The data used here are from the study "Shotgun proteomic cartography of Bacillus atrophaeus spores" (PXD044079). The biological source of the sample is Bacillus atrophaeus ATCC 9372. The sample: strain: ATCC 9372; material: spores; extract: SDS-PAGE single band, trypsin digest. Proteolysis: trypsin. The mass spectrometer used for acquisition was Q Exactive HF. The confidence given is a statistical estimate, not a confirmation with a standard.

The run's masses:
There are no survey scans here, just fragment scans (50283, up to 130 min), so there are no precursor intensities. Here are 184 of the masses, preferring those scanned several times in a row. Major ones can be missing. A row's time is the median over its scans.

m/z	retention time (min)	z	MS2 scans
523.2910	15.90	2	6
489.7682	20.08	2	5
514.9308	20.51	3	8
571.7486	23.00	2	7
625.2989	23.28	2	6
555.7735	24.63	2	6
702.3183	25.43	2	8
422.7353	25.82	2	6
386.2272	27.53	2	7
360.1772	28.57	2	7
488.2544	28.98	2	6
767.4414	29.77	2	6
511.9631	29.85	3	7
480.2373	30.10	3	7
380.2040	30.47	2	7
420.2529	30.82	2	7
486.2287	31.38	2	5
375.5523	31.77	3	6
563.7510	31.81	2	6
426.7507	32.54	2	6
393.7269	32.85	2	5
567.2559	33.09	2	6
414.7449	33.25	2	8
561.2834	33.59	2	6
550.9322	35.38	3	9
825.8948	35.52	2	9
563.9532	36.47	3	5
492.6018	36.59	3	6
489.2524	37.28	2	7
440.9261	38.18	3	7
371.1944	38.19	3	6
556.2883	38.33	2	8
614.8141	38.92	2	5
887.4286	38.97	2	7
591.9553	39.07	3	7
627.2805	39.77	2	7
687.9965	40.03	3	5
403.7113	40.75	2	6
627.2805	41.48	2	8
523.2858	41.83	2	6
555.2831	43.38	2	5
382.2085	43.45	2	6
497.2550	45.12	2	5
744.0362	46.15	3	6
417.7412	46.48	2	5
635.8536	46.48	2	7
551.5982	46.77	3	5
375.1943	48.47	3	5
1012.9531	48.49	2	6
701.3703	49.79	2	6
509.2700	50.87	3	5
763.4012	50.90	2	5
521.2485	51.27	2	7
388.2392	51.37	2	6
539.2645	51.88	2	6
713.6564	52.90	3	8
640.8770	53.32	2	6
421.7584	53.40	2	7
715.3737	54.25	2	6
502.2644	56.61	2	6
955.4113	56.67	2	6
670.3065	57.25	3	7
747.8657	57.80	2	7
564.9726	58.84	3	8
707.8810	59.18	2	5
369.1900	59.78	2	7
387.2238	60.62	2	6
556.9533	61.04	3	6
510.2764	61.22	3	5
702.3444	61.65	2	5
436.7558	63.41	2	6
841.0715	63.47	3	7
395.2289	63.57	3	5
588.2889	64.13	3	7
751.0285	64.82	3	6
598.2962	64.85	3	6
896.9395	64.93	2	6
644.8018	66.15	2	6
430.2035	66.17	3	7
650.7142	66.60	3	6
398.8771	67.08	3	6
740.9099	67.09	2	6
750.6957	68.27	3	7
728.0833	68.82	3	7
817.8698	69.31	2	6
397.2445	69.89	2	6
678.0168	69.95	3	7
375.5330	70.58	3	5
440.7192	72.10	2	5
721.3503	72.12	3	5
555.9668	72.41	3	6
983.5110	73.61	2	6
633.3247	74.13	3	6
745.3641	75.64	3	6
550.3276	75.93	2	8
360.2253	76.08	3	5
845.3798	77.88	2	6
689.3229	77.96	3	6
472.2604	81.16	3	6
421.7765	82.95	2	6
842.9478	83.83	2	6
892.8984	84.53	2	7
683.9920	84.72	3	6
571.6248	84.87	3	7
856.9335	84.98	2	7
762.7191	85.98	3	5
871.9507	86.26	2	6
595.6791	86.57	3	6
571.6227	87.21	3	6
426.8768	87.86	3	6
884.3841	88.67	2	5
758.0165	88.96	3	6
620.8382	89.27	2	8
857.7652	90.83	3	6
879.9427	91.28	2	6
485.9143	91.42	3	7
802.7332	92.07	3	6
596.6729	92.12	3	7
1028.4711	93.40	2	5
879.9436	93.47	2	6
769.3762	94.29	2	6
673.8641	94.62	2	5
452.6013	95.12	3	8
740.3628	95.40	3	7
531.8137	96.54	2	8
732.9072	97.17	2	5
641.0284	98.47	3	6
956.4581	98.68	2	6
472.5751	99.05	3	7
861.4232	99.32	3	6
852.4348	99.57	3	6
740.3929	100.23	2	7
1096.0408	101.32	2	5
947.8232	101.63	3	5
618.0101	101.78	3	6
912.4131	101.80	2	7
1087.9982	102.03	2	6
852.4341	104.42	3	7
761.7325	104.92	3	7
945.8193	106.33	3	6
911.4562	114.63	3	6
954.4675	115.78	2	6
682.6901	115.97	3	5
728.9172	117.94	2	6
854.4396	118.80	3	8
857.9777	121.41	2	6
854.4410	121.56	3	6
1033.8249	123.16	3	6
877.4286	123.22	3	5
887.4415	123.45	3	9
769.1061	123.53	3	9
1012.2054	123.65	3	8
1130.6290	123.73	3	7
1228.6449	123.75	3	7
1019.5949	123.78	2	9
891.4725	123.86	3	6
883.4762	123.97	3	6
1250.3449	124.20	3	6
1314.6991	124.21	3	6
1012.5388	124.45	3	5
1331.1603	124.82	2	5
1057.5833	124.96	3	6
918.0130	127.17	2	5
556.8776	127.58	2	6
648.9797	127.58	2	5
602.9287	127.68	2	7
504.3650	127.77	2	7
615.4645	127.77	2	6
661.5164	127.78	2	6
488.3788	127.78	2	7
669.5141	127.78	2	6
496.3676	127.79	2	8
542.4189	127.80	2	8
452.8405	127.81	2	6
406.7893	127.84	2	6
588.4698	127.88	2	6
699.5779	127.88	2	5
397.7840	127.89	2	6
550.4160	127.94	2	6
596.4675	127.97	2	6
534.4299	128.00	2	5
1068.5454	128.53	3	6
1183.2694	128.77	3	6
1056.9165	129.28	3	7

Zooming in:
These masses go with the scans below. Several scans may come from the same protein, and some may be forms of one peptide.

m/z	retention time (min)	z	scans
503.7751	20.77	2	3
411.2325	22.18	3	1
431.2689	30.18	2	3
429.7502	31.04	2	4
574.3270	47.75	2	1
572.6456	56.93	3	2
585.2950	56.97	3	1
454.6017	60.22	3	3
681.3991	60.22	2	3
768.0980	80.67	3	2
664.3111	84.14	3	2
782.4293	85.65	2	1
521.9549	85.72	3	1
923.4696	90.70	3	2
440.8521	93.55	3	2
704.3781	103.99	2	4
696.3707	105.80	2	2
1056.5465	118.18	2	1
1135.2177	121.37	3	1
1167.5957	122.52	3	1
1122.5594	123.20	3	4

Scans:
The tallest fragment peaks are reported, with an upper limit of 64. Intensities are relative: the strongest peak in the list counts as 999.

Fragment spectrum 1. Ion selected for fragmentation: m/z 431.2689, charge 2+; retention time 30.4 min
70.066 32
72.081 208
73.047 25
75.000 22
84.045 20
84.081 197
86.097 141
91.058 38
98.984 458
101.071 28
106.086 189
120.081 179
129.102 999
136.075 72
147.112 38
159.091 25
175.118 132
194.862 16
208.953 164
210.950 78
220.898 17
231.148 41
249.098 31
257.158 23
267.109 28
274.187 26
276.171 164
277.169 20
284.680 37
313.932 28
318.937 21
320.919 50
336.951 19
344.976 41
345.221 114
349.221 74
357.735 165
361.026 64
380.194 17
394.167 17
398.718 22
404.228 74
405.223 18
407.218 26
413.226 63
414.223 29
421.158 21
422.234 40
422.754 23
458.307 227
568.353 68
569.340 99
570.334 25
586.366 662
Assignment: FKQLAVR
Confidence in the match: confident
Not ruled out: -
From: YugJ (BATR1942_13530, A0ABN3ZCA4)
Fragment annotation: 586.366: y5, 458.307: y4, 72.081: imm. V, 84.081: imm. K-NH3, 120.081: imm. F, 357.735: y6++, 276.171: b2, 86.097: imm. L/I, 175.118: y1, 345.221: y3, 569.340: y5-NH3, 349.221: y6-NH3++, 404.228: b3, 101.071: imm. Q, 274.187: y2, 570.334: b5-H2O, 257.158: y2-NH3, 422.754: precursor-NH3++, 84.045: imm. Q-NH3

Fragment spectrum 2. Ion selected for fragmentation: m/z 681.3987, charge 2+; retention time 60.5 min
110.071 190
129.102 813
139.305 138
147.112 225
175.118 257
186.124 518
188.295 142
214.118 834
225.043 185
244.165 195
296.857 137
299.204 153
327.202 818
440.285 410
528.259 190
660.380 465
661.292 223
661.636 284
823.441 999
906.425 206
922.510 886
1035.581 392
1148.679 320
Assignment: NVLLVYGGGSVKR
Confidence in the match: confident
Not ruled out: -
From: YugJ (BATR1942_13530, A0ABN3ZCA4)
Fragment annotation: 823.441: y8, 922.510: y9, 214.118: b2, 327.202: b3, 186.124: a2, 660.380: y7, 440.285: b4, 1148.679: y11, 175.118: y1, 299.204: a3

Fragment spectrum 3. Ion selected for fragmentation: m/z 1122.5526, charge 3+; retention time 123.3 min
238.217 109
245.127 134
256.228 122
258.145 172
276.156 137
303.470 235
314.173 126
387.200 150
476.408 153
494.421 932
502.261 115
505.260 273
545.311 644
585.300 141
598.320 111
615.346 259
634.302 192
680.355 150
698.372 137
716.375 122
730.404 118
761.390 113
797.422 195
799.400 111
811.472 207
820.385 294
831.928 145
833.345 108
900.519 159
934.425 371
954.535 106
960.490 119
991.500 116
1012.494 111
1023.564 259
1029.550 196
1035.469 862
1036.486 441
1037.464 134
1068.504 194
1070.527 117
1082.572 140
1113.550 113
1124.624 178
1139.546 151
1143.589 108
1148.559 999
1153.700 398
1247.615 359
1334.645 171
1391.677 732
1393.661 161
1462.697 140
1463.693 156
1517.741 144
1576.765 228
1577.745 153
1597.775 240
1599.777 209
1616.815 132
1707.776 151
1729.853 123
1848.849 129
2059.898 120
Assignment: EALPFGTVLTLAATGSEMNAGSVITNWETQEK
Confidence in the match: confident
Not ruled out: -
From: YugJ (BATR1942_13530, A0ABN3ZCA4)
Fragment annotation: 1148.559: y9, 1035.469: y8, 1391.677: y12, 934.425: y7, 1247.615: y10, 820.385: y6, 505.260: y4, 615.346: internal PFGTVL, 1576.765: y14, 1029.550: b10, 797.422: b8-H2O, 634.302: y5, 1124.624: b11-H2O, 258.145: y2-H2O, 1334.645: y11, 1463.693: y13 isotope, 1707.776: y15, 1517.741: y29-H2O++, 1462.697: y13, 276.156: y2, 245.127: internal PF, 314.173: b3, 716.375: b7, 502.261: internal PFGTV

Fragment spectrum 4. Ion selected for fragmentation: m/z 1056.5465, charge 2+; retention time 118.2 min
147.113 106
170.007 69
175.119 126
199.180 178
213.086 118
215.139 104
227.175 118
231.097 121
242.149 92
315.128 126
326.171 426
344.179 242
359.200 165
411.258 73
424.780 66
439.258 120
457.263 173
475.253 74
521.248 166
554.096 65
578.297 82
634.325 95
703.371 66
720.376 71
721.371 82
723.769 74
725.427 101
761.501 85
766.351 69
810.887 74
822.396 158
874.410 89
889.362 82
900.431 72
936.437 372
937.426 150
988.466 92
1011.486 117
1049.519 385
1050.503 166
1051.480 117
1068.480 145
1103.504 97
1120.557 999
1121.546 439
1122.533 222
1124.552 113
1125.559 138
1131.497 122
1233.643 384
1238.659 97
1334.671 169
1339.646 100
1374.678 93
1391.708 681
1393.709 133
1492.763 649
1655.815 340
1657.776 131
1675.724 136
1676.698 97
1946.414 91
Assignment: ETILYTGTIALNGMLSMGAR
Confidence in the match: confident
Not ruled out: -
From: YugJ (BATR1942_13530, A0ABN3ZCA4)
Fragment annotation: 1120.557: y11, 1391.708: y14, 1492.763: y15, 326.171: b3-H2O, 1049.519: y10, 1233.643: y12, 936.437: y9, 1655.815: y16, 344.179: b3, 199.180: internal IL-CO, 457.263: b4, 1334.671: y13, 521.248: y5, 822.396: y8, 175.119: y1, 231.097: b2, 439.258: b4-H2O, 227.175: internal IL, 213.086: b2-H2O, 215.139: internal TI, 634.325: y6, 1374.678: y14-NH3, 721.371: b6, 703.371: b6-H2O

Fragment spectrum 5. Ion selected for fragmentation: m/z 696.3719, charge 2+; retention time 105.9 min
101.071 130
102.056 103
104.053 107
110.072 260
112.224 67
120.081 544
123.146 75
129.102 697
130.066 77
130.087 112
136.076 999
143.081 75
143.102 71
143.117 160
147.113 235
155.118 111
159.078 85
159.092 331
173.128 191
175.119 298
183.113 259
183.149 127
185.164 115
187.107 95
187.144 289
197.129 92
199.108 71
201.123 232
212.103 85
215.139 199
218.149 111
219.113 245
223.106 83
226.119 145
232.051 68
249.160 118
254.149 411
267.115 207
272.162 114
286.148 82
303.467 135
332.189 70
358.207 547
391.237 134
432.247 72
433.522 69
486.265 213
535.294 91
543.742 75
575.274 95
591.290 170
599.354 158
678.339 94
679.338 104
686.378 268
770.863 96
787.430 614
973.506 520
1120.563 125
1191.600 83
Assignment: LSAFWTSLGAPNK
Confidence in the match: confident
Not ruled out: -
From: YugJ (BATR1942_13530, A0ABN3ZCA4)
Fragment annotation: 129.102: y1-H2O, 787.430: y8, 358.207: y3, 120.081: imm. F, 973.506: y9, 254.149: b3-H2O, 159.092: imm. W, 686.378: y7, 183.113: b2-H2O, 219.113: internal AF, 147.113: y1, 201.123: b2, 486.265: y5, 173.128: a2, 599.354: y6, 226.119: internal GAP, 1120.563: y10, 272.162: b3, 130.087: y1-NH3, 212.103: internal PN, 1191.600: y11

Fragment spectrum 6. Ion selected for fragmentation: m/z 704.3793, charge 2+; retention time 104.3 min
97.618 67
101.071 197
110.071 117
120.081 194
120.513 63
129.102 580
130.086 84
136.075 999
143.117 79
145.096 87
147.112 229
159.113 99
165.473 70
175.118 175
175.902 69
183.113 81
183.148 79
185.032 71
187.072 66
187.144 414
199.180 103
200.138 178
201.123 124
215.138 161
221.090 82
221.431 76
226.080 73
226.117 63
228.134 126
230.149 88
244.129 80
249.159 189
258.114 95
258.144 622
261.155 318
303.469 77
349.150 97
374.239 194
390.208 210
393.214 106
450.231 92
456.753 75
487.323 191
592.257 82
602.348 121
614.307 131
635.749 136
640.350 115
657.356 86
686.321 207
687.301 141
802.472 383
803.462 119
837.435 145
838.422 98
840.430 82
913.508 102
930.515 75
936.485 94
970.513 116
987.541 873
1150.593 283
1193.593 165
Assignment: SGLYGQVTDLLNK
Confidence in the match: confident
Not ruled out: -
From: YugJ (BATR1942_13530, A0ABN3ZCA4)
Fragment annotation: 136.075: imm. Y, 987.541: y9, 258.144: b3, 129.102: y1-H2O, 802.472: y7, 261.155: y2, 1150.593: y10, 147.112: y1, 101.071: imm. Q, 374.239: y3, 487.323: y4, 200.138: internal QV-CO, 228.134: internal QV, 201.123: internal VT, 602.348: y5, 970.513: y9-NH3, 349.150: internal YGQ, 230.149: a3, 130.086: y1-NH3, 221.090: internal YG, 183.113: internal VT-H2O, 244.129: y2-NH3, 456.753: y8-H2O++, 930.515: y8

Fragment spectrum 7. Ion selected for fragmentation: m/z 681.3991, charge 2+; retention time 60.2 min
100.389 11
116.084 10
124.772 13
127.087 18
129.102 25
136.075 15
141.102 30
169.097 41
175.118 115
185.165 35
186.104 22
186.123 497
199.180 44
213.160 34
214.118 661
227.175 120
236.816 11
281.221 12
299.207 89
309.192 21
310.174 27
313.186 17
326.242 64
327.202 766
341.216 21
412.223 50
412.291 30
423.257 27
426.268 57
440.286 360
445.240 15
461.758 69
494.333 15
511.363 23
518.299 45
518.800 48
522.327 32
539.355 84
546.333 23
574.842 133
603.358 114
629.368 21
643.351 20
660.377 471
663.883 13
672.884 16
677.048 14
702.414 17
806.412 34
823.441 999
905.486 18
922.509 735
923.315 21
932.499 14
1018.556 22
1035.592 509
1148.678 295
The same precursor as scan 2 and at about the same time. Shared peaks include that scan's b2, b3, b4, y1, y7, y8, y9 and y11.
Assignment: NVLLVYGGGSVKR
Confidence in the match: confident
Not ruled out: -
From: YugJ (BATR1942_13530, A0ABN3ZCA4)
Fragment annotation: 823.441: y8, 327.202: b3, 922.509: y9, 214.118: b2, 1035.592: y10, 186.123: a2, 660.377: y7, 440.286: b4, 1148.678: y11, 574.842: y11++, 227.175: internal LL, 175.118: y1, 603.358: y6, 299.207: a3, 539.355: b5, 461.758: y9++, 326.242: internal VLL, 412.223: y8++, 518.800: y10++ isotope, 518.299: y10++, 199.180: internal LL-CO, 185.165: internal VL-CO, 213.160: internal VL, 806.412: y8-NH3, 522.327: b5-NH3, 412.291: a4, 310.174: b3-NH3, 423.257: b4-NH3, 511.363: a5, 546.333: y5, 309.192: b3-H2O, 643.351: y7-NH3, 905.486: y9-NH3, 702.414: b6, 672.884: precursor-NH3++, 136.075: imm. Y

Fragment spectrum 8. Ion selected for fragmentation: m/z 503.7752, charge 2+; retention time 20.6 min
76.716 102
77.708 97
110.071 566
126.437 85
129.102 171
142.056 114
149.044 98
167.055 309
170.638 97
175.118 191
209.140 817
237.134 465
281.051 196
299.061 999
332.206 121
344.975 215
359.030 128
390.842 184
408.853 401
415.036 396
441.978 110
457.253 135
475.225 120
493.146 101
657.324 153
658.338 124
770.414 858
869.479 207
Assignment: HVLAENPAR
Confidence in the match: confident
Not ruled out: -
From: YugJ (BATR1942_13530, A0ABN3ZCA4)
Fragment annotation: 770.414: y7, 209.140: a2, 110.071: imm. H, 237.134: b2, 869.479: y8, 175.118: y1, 657.324: y6, 457.253: y4, 332.206: b3-H2O

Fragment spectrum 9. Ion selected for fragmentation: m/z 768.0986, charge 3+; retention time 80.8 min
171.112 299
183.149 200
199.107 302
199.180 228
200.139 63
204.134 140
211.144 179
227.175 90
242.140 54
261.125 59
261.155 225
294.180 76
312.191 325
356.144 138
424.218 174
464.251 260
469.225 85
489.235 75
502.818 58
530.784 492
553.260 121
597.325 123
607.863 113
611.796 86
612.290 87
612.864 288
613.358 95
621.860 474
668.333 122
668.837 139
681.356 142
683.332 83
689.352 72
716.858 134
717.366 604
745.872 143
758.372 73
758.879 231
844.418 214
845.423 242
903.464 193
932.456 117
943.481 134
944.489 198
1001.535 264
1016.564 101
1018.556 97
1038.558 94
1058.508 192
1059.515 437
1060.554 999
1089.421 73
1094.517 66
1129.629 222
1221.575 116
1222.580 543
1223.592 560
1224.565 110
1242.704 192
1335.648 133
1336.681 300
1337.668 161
Assignment: LIFGRGEVEKLPEEIKPYGK
Confidence in the match: probable
Not ruled out: -
From: YugJ (BATR1942_13530, A0ABN3ZCA4)
Fragment annotation: 1060.554: y9, 530.784: y9++, 621.860: b11++, 612.864: b11-H2O++, 1001.535: b9, 464.251: y4, 199.180: a2, 1129.629: b10, 1242.704: b11, 204.134: y2, 356.144: internal PEE, 613.358: b11-NH3++, 1038.558: y18++, 227.175: b2, 469.225: internal LPEE, 294.180: b5++
Probably co-isolated: TPLYDVYKEYGGK, 2+, precursor 766.89. Ions: 199.107: b2, 261.155: y3, 312.191: b3, 424.218: y4, 553.260: y5, 681.356: y6, 844.418: y7, 943.481: y8, 1058.508: y9, 1221.575: y10

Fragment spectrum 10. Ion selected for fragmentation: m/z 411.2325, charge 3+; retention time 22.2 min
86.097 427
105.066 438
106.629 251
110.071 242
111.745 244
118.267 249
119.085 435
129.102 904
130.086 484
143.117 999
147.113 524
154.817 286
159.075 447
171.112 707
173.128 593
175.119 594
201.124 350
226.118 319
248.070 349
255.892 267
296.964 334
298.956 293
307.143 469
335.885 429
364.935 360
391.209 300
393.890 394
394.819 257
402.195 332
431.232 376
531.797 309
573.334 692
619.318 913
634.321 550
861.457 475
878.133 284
Assignment: VATVNKGAAIC[Carbamidomethyl]K
Confidence in the match: probable
Not ruled out: -
From: YugJ (BATR1942_13530, A0ABN3ZCA4)
Fragment annotation: 143.117: a2, 619.318: y6, 129.102: y1-H2O, 171.112: b2, 147.113: y1, 130.086: y1-NH3, 861.457: y8, 307.143: y2, 86.097: imm. L/I, 431.232: y8++

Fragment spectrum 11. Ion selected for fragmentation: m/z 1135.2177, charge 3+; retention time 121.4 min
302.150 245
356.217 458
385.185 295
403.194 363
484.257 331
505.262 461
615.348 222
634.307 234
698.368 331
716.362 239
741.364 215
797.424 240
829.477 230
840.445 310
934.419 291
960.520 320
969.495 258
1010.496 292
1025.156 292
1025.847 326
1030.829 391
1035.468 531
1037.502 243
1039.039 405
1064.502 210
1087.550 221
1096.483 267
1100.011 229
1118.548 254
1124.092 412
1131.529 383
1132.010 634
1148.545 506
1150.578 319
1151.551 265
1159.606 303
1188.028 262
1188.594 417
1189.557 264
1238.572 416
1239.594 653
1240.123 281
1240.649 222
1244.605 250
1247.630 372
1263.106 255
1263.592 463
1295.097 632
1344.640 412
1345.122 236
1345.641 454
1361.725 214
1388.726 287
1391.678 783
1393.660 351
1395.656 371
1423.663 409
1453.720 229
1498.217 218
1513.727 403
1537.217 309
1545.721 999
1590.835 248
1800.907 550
Assignment: EALPFGTVLTLAATGSEM[Oxidation]NAGSVITNWETQEK + a sodium ion in place of a proton (+21.982 Da) (site open)
Confidence in the match: possible
Not ruled out: -
From: YugJ (BATR1942_13530, A0ABN3ZCA4), if the peptide is right
Fragment annotation: 1545.721: y29++, 1391.678: y12, 1295.097: y24++, 1035.468: y8, 1148.545: y9, 505.262: y4, 1238.572: y23++, 1344.640: y25++, 1423.663: y27++, 1513.727: y29-CH4SO++, 1030.829: y29+++, 1131.529: y9-NH3, 1247.630: y10, 403.194: internal PFGT, 1537.217: y29-NH3++, 934.419: y7, 1188.028: y22++, 1263.106: y24-CH4SO++, 302.150: internal PFG, 797.424: b8-H2O, 716.362: b7, 634.307: y5, 615.348: internal PFGTVL

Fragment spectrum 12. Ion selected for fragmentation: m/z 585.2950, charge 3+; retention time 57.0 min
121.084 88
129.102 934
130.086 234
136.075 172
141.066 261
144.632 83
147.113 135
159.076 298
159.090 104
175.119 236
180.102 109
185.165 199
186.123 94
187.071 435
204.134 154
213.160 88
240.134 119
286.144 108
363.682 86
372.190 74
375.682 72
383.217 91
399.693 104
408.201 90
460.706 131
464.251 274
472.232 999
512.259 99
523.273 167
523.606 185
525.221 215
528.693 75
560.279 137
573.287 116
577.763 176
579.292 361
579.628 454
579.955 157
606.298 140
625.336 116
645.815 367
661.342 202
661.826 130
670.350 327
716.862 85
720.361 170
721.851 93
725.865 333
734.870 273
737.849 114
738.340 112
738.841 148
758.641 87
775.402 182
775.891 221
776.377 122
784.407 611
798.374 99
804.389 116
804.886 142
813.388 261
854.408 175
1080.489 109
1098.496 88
Assignment: GEVEKLPEEIKPYGK + a calcium ion in place of two protons (+37.947 Da) (site open)
Confidence in the match: probable
Not ruled out: -
From: YugJ (BATR1942_13530, A0ABN3ZCA4)
Fragment annotation: 129.102: y1-H2O, 784.407: y13++, 579.628: precursor-H2O+++ isotope, 187.071: b2, 645.815: b11++, 579.292: precursor-H2O+++, 725.865: y12-H2O++, 670.350: y11++, 159.076: a2, 464.251: y4, 734.870: y12++, 130.086: y1-NH3, 775.891: y13-NH3++, 525.221: b9++, 661.342: y11-H2O++, 523.606: y13+++ isotope, 775.402: y13-H2O++, 136.075: imm. Y, 523.273: y13+++, 204.134: y2, 804.886: b14++ isotope, 606.298: y10++, 147.113: y1, 460.706: b8++, 804.389: b14++, 186.123: y2-H2O

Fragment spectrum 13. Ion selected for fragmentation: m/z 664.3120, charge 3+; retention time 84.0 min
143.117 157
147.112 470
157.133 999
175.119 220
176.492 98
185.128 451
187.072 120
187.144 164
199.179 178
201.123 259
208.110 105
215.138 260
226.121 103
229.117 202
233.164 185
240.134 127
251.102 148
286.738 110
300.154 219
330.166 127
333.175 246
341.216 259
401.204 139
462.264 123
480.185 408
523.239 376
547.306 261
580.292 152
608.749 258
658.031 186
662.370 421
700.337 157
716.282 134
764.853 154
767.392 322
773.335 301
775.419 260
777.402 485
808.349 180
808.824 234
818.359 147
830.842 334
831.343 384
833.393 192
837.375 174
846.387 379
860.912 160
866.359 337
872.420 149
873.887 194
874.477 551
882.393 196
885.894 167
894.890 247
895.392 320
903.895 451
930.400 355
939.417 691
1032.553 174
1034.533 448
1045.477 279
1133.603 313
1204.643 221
Assignment: LADYEITDEKLDTIADK plus a calcium ion in place of two protons (+37.947 Da), site not determined
Confidence in the match: probable
Not ruled out: -
From: YugJ (BATR1942_13530, A0ABN3ZCA4)
Fragment annotation: 157.133: a2, 939.417: y16++, 147.112: y1, 185.128: b2, 903.895: y15++, 846.387: y14++, 895.392: y15-NH3++, 773.335: b13++, 547.306: y5, 775.419: y7, 608.749: b10++, 894.890: y15-H2O++, 333.175: y3, 300.154: b3, 837.375: y14-H2O++, 1032.553: y9, 700.337: y12++, 764.853: y13++, 401.204: internal DTIA, 330.166: internal LDT

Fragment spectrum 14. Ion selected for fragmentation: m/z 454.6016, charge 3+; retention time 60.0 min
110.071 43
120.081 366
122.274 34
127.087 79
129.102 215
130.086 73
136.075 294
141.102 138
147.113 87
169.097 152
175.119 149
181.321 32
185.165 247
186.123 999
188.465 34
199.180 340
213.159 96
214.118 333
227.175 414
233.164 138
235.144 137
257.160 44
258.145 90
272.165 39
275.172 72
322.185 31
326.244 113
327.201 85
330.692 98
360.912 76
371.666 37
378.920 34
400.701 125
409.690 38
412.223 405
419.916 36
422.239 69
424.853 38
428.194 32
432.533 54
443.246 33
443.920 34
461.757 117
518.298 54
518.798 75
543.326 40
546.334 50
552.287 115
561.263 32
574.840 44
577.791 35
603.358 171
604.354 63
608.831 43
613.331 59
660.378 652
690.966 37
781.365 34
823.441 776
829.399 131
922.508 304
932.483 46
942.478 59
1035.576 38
Same neutral mass as scan 2, in a different charge state. Recurring here: that scan's b2, b3, y1, y7, y8 and y9.
Assignment: NVLLVYGGGSVKR
Confidence in the match: confident
Not ruled out: -
From: YugJ (BATR1942_13530, A0ABN3ZCA4)
Fragment annotation: 186.123: a2, 823.441: y8, 660.378: y7, 227.175: internal LL, 412.223: y8++, 199.180: internal LL-CO, 214.118: b2, 922.508: y9, 136.075: imm. Y, 185.165: internal VL-CO, 603.358: y6, 175.119: y1, 461.757: y9++, 326.244: internal VLL, 330.692: y7++, 213.159: internal VL, 327.201: b3, 518.298: y10++, 546.334: y5, 574.840: y11++

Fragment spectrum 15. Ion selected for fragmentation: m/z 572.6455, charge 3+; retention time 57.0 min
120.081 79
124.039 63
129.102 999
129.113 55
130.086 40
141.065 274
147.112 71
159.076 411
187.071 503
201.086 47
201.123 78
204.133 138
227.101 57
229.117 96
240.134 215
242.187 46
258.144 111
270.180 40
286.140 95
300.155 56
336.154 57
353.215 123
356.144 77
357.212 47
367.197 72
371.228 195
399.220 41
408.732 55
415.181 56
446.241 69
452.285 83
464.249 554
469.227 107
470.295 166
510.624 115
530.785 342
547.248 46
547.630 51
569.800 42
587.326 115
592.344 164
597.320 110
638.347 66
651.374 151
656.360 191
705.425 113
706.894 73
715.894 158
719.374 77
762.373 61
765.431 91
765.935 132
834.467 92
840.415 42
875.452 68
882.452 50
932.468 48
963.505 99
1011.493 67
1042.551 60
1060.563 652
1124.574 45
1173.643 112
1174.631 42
Compared with scan 12, this peptide measures about 37.95 Da lighter. Shared peaks include that scan's b2, y1, y2 and y4. Shifted by that mass, divided by the ion's charge: that scan's y10++ to 587.326, y11++ to 651.374, y12++ to 715.894, y13++ to 765.431, y13+++ to 510.624.
Assignment: GEVEKLPEEIKPYGK
Confidence in the match: confident
Not ruled out: -
From: YugJ (BATR1942_13530, A0ABN3ZCA4)
Fragment annotation: 129.102: y1-H2O, 1060.563: y9, 464.249: y4, 187.071: b2, 159.076: a2, 530.785: y9++, 371.228: internal EKL, 656.360: b6, 470.295: internal VEKL, 592.344: y5, 715.894: y12++, 651.374: y11++, 204.133: y2, 765.935: y13++ isotope, 353.215: y6++, 510.624: y13+++, 587.326: y10++, 705.425: y6, 1173.643: y10, 258.144: a3, 597.320: internal PEEIK, 469.227: internal LPEE, 963.505: y8, 229.117: internal EV, 286.140: b3, 834.467: y7, 765.431: y13++, 201.123: internal EV-CO, 356.144: internal PEE, 706.894: y12-H2O++, 367.197: y3, 147.112: y1, 446.241: y4-H2O, 1011.493: b9, 638.347: b6-H2O, 1042.551: y9-H2O, 227.101: internal PE, 415.181: b4, 408.732: y7-H2O++, 882.452: b8, 357.212: internal VEK, 242.187: internal KL, 1124.574: b10, 130.086: y1-NH3

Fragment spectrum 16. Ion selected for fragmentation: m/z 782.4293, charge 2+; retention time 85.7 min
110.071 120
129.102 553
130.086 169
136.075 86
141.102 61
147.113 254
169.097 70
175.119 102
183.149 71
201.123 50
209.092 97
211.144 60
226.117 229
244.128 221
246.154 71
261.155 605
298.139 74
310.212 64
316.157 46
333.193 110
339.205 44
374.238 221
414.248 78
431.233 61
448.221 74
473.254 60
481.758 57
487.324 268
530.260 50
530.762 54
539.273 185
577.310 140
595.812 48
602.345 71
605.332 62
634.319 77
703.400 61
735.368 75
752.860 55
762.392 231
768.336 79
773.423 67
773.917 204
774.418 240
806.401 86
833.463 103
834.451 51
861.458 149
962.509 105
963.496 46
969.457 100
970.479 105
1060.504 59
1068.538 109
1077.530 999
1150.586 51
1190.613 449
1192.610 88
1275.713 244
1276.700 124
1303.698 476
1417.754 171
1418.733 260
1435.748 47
Relative to scan 6, the neutral mass is about 156.10 Da heavier. Recurring here: that scan's y1, y2, y3, y4 and y5. Shifted by that mass: scan 6's b3 to 414.248 (b4 here).
Assignment: RSGLYGQVTDLLNK
Confidence in the match: confident
Not ruled out: -
From: YugJ (BATR1942_13530, A0ABN3ZCA4)
Fragment annotation: 1077.530: b10, 261.155: y2, 129.102: y1-H2O, 1303.698: b12, 1190.613: b11, 487.324: y4, 147.113: y1, 1275.713: a12, 774.418: precursor-NH3++ isotope, 762.392: b7, 374.238: y3, 244.128: y2-NH3, 773.917: precursor-NH3++, 539.273: b10++, 1417.754: b13, 130.086: y1-NH3, 861.458: b8, 577.310: b5, 962.509: b9, 833.463: a8, 136.075: imm. Y, 414.248: b4, 634.319: b6, 448.221: internal YGQV, 602.345: y5, 773.423: precursor-H2O++, 703.400: y6, 431.233: b8++, 1060.504: b10-NH3, 481.758: b9++, 530.762: b10-NH3++, 201.123: internal VT, 530.260: b10-H2O++, 595.812: b11++

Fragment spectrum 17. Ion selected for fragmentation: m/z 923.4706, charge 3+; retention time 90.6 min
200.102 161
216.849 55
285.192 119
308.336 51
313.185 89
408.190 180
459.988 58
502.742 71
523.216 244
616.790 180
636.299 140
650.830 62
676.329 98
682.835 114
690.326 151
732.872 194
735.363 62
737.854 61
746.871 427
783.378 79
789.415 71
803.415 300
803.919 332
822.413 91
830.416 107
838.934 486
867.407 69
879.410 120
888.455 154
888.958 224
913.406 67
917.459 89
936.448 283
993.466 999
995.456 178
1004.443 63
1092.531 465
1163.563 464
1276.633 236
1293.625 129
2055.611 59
Assignment: GAAIC[Carbamidomethyl]KEHHIDFLLAVGGGSVIDC[Carbamidomethyl]TK
Confidence in the match: confident
Not ruled out: -
From: YugJ (BATR1942_13530, A0ABN3ZCA4)
Fragment annotation: 993.466: y10, 838.934: b15++, 1092.531: y11, 1163.563: y12, 746.871: b13++, 803.919: b14++ isotope, 803.415: b14++, 936.448: y9, 523.216: y4, 1276.633: y13, 888.958: b16++ isotope, 408.190: y3, 616.790: b11++, 200.102: b3, 888.455: b16++, 690.326: b12++, 636.299: y5, 879.410: y8, 285.192: a4, 830.416: b15-NH3++, 822.413: y7, 313.185: b4, 917.459: precursor-H2O+++, 502.742: b9++, 867.407: b8, 735.363: y6, 737.854: b13-H2O++

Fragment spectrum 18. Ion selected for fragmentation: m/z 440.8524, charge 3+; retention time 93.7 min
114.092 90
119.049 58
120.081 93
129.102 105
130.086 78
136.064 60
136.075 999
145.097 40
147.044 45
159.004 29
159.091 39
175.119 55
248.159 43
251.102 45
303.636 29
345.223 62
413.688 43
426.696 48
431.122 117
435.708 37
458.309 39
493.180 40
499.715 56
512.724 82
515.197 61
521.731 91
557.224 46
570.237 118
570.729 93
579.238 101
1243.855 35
Assignment: YDGDAWDIVTK with a calcium ion in place of two protons (+37.947 Da) (unlocalised)
Confidence in the match: possible
Not ruled out: -
From: YugJ (BATR1942_13530, A0ABN3ZCA4), if the peptide is right
Fragment annotation: 136.075: imm. Y, 570.237: y10-H2O++, 129.102: y1-H2O, 579.238: y10++, 570.729: y10-NH3++, 521.731: y9++, 512.724: y9-H2O++, 130.086: y1-NH3, 426.696: y7-H2O++, 251.102: a2, 248.159: y2, 159.091: imm. W, 435.708: y7++

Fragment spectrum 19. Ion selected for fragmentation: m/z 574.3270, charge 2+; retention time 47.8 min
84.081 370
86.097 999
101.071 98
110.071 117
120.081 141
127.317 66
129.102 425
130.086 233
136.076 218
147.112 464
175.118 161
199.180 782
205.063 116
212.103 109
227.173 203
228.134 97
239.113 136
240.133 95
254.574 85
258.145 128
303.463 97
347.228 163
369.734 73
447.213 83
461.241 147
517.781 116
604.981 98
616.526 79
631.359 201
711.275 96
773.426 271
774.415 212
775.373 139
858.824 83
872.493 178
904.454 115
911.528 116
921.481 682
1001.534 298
Against scan 9, this peptide measures about 1154.63 Da lighter. The peaks in common include that scan's b2 and b9. Shifted by that mass, divided by the ion's charge: that scan's y18++ to 461.241 (y8++ here).
Assignment: LIFGRGEVEK
Confidence in the match: confident
Not ruled out: -
From: YugJ (BATR1942_13530, A0ABN3ZCA4)
Fragment annotation: 86.097: imm. L/I, 199.180: a2, 921.481: y8, 147.112: y1, 129.102: y1-H2O, 84.081: imm. K-NH3, 1001.534: b9, 773.426: b7, 130.086: y1-NH3, 774.415: y7, 227.173: b2, 872.493: b8, 461.241: y8++, 120.081: imm. F, 258.145: y2-H2O, 517.781: y9++, 904.454: y8-NH3

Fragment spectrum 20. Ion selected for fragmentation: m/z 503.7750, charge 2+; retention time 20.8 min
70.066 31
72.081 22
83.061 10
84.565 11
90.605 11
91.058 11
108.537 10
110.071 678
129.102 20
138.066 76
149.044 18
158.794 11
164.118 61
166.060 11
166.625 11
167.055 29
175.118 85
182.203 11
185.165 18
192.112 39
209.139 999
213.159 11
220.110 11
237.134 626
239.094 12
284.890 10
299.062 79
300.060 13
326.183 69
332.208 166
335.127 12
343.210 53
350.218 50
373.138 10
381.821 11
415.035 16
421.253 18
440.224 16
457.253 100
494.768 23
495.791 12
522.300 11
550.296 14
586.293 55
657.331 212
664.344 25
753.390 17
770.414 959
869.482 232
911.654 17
Same precursor as scan 8 and at about the same time. The peaks in common include scan 8's b2, y1, y4, y6, y7 and y8.
Assignment: HVLAENPAR
Confidence in the match: confident
Not ruled out: -
From: YugJ (BATR1942_13530, A0ABN3ZCA4)
Fragment annotation: 209.139: a2, 770.414: y7, 110.071: imm. H, 237.134: b2, 869.482: y8, 657.331: y6, 332.208: b3-H2O, 457.253: y4, 175.118: y1, 326.183: y3-NH3, 586.293: y5, 343.210: y3, 350.218: b3, 70.066: imm. P, 664.344: b6, 494.768: precursor-H2O++, 72.081: imm. V, 185.165: internal VL-CO, 421.253: b4, 753.390: y7-NH3, 440.224: y4-NH3, 550.296: b5, 522.300: a5, 213.159: internal VL

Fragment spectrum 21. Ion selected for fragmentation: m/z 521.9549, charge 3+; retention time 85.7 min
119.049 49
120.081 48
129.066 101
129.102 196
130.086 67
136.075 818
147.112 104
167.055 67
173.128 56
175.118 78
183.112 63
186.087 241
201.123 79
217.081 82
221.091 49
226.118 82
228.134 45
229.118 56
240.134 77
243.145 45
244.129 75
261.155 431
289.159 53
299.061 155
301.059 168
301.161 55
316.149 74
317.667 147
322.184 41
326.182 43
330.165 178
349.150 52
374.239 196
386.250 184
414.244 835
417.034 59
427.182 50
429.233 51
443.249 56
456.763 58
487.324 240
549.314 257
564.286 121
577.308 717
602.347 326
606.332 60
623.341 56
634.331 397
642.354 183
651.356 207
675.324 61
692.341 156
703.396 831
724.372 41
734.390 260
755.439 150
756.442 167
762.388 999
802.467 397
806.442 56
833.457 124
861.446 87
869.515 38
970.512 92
The same neutral mass as scan 16, in a different charge state and at about the same time. Recurring here: that scan's b7, b8, y1, y2, y3, y4, y5 and y6.
Assignment: RSGLYGQVTDLLNK
Confidence in the match: confident
Not ruled out: -
From: YugJ (BATR1942_13530, A0ABN3ZCA4)
Fragment annotation: 762.388: b7, 414.244: b4, 703.396: y6, 136.075: imm. Y, 577.308: b5, 261.155: y2, 634.331: b6, 802.467: y7, 602.347: y5, 734.390: a7, 549.314: a5, 186.087: internal GQ, 487.324: y4, 129.102: y1-H2O, 374.239: y3, 386.250: a4, 330.165: internal TDL, 317.667: b6++, 833.457: a8, 147.112: y1, 970.512: y9-NH3, 861.446: b8, 217.081: internal TD, 201.123: internal VT, 244.129: y2-NH3, 316.149: internal VTD, 130.086: y1-NH3, 183.112: internal VT-H2O, 606.332: a6, 456.763: y8-H2O++, 229.118: internal DL, 623.341: y11-H2O++, 443.249: internal TDLL, 173.128: internal VT-CO, 301.161: b3, 289.159: b5++, 349.150: internal YGQ, 429.233: internal VTDL, 221.091: internal YG, 228.134: internal QV, 243.145: y2-H2O
Probably co-isolated: LRSVGELLQNQFR, 3+, precursor 520.63. Ions: 175.118: y1, 322.184: y2, 564.286: y4, 642.354: b6, 692.341: y5, 755.439: b7

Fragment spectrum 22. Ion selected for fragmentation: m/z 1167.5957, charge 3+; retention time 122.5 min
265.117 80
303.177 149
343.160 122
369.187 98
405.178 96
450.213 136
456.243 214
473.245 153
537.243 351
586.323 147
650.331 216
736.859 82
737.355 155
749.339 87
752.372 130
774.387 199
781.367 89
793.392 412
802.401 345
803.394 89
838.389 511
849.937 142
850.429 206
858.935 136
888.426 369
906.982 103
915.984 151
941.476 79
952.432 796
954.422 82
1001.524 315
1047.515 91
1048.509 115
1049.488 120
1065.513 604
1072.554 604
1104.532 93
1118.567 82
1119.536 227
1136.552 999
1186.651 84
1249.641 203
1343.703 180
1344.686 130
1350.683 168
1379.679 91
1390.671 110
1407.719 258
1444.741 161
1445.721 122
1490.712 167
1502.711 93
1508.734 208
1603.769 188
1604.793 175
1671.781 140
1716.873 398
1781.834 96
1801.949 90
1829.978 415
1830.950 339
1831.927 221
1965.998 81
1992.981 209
Assignment: LINDLENYELRETILYTGTIALNGMLSM[Oxidation]GAR
Confidence in the match: confident
Not ruled out: -
From: YugJ (BATR1942_13530, A0ABN3ZCA4)
Fragment annotation: 1136.552: y11, 952.432: y9, 1065.513: y10, 1072.554: y11-CH4SO, 838.389: y8, 1829.978: b15, 793.392: b13-H2O++, 1716.873: b14, 537.243: y5, 802.401: b13++, 1001.524: y10-CH4SO, 1407.719: y14, 1119.536: y11-NH3, 650.331: y6, 456.243: b4, 1508.734: y15, 850.429: b14-NH3++, 1249.641: y12, 774.387: y8-CH4SO, 1343.703: y14-CH4SO, 1350.683: y13, 473.245: y5-CH4SO, 303.177: y3, 849.937: b14-H2O++, 450.213: y4, 858.935: b14++, 343.160: internal IND, 1390.671: y14-NH3, 906.982: b15-NH3++, 405.178: internal LSM[Oxidation]G, 1047.515: y10-H2O, 781.367: y7, 265.117: internal YT

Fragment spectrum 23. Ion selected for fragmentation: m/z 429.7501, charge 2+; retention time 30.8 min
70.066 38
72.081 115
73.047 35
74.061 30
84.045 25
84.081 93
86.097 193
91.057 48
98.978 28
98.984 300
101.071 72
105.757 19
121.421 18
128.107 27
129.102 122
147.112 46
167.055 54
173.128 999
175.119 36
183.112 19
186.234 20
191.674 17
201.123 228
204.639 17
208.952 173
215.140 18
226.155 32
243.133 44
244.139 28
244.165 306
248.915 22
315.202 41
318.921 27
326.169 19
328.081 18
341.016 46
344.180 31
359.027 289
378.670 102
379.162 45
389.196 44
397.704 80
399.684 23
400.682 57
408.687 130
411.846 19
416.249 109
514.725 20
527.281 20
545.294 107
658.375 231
Assignment: TVIETAPK
Confidence in the match: confident
Not ruled out: -
From: YugJ (BATR1942_13530, A0ABN3ZCA4)
Fragment annotation: 173.128: a2, 244.165: y2, 658.375: y6, 201.123: b2, 86.097: imm. L/I, 129.102: y1-H2O, 72.081: imm. V, 416.249: y4, 545.294: y5, 84.081: imm. K-NH3, 147.112: y1, 243.133: internal IE, 315.202: y3, 70.066: imm. P, 226.155: y2-H2O, 344.180: internal IET, 74.061: a1, 84.045: imm. E-H2O, 527.281: y5-H2O, 326.169: internal IET-H2O, 183.112: b2-H2O, 215.140: internal IE-CO

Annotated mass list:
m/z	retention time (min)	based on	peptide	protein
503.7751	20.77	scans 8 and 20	HVLAENPAR	YugJ (A0ABN3ZCA4)
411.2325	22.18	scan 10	VATVNKGAAIC[Carbamidomethyl]K	YugJ (A0ABN3ZCA4)
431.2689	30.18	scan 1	FKQLAVR	YugJ (A0ABN3ZCA4)
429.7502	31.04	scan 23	TVIETAPK	YugJ (A0ABN3ZCA4)
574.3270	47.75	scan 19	LIFGRGEVEK	YugJ (A0ABN3ZCA4)
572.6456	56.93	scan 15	GEVEKLPEEIKPYGK	YugJ (A0ABN3ZCA4)
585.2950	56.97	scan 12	GEVEKLPEEIKPYGK plus a calcium ion in place of two protons (+37.947 Da), site not determined	YugJ (A0ABN3ZCA4)
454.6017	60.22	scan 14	NVLLVYGGGSVKR	YugJ (A0ABN3ZCA4)
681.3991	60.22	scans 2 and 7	NVLLVYGGGSVKR	YugJ (A0ABN3ZCA4)
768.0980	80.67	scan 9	LIFGRGEVEKLPEEIKPYGK	YugJ (A0ABN3ZCA4)
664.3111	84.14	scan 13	LADYEITDEKLDTIADK, carrying a calcium ion in place of two protons (+37.947 Da) at an undetermined site	YugJ (A0ABN3ZCA4)
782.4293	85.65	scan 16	RSGLYGQVTDLLNK	YugJ (A0ABN3ZCA4)
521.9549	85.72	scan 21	RSGLYGQVTDLLNK	YugJ (A0ABN3ZCA4)
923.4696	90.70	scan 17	GAAIC[Carbamidomethyl]KEHHIDFLLAVGGGSVIDC[Carbamidomethyl]TK	YugJ (A0ABN3ZCA4)
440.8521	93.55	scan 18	YDGDAWDIVTK with a calcium ion in place of two protons (+37.947 Da) (unlocalised) (only a guess)	YugJ (A0ABN3ZCA4), if the peptide is right
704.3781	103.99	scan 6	SGLYGQVTDLLNK	YugJ (A0ABN3ZCA4)
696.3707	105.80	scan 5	LSAFWTSLGAPNK	YugJ (A0ABN3ZCA4)
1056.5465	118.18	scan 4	ETILYTGTIALNGMLSMGAR	YugJ (A0ABN3ZCA4)
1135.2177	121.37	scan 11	EALPFGTVLTLAATGSEM[Oxidation]NAGSVITNWETQEK with a sodium ion in place of a proton (+21.982 Da) (unlocalised) (only a guess)	YugJ (A0ABN3ZCA4), if the peptide is right
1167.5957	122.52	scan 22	LINDLENYELRETILYTGTIALNGMLSM[Oxidation]GAR	YugJ (A0ABN3ZCA4)
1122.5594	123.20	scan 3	EALPFGTVLTLAATGSEMNAGSVITNWETQEK	YugJ (A0ABN3ZCA4)

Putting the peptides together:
- Scans 1, 2, 3, 4, 5, 6, 7, 8, 9, 10, 12, 13, 14, 15, 16, 17, 19, 20, 21, 22 and 23: 16 peptides of YugJ (BATR1942_13530, A0ABN3ZCA4). These scans cover residues 12-57, 74-105, 129-160, 223-261, 295-310 and 332-361 of its 387 residues. Scans 11 and 18 may belong here too.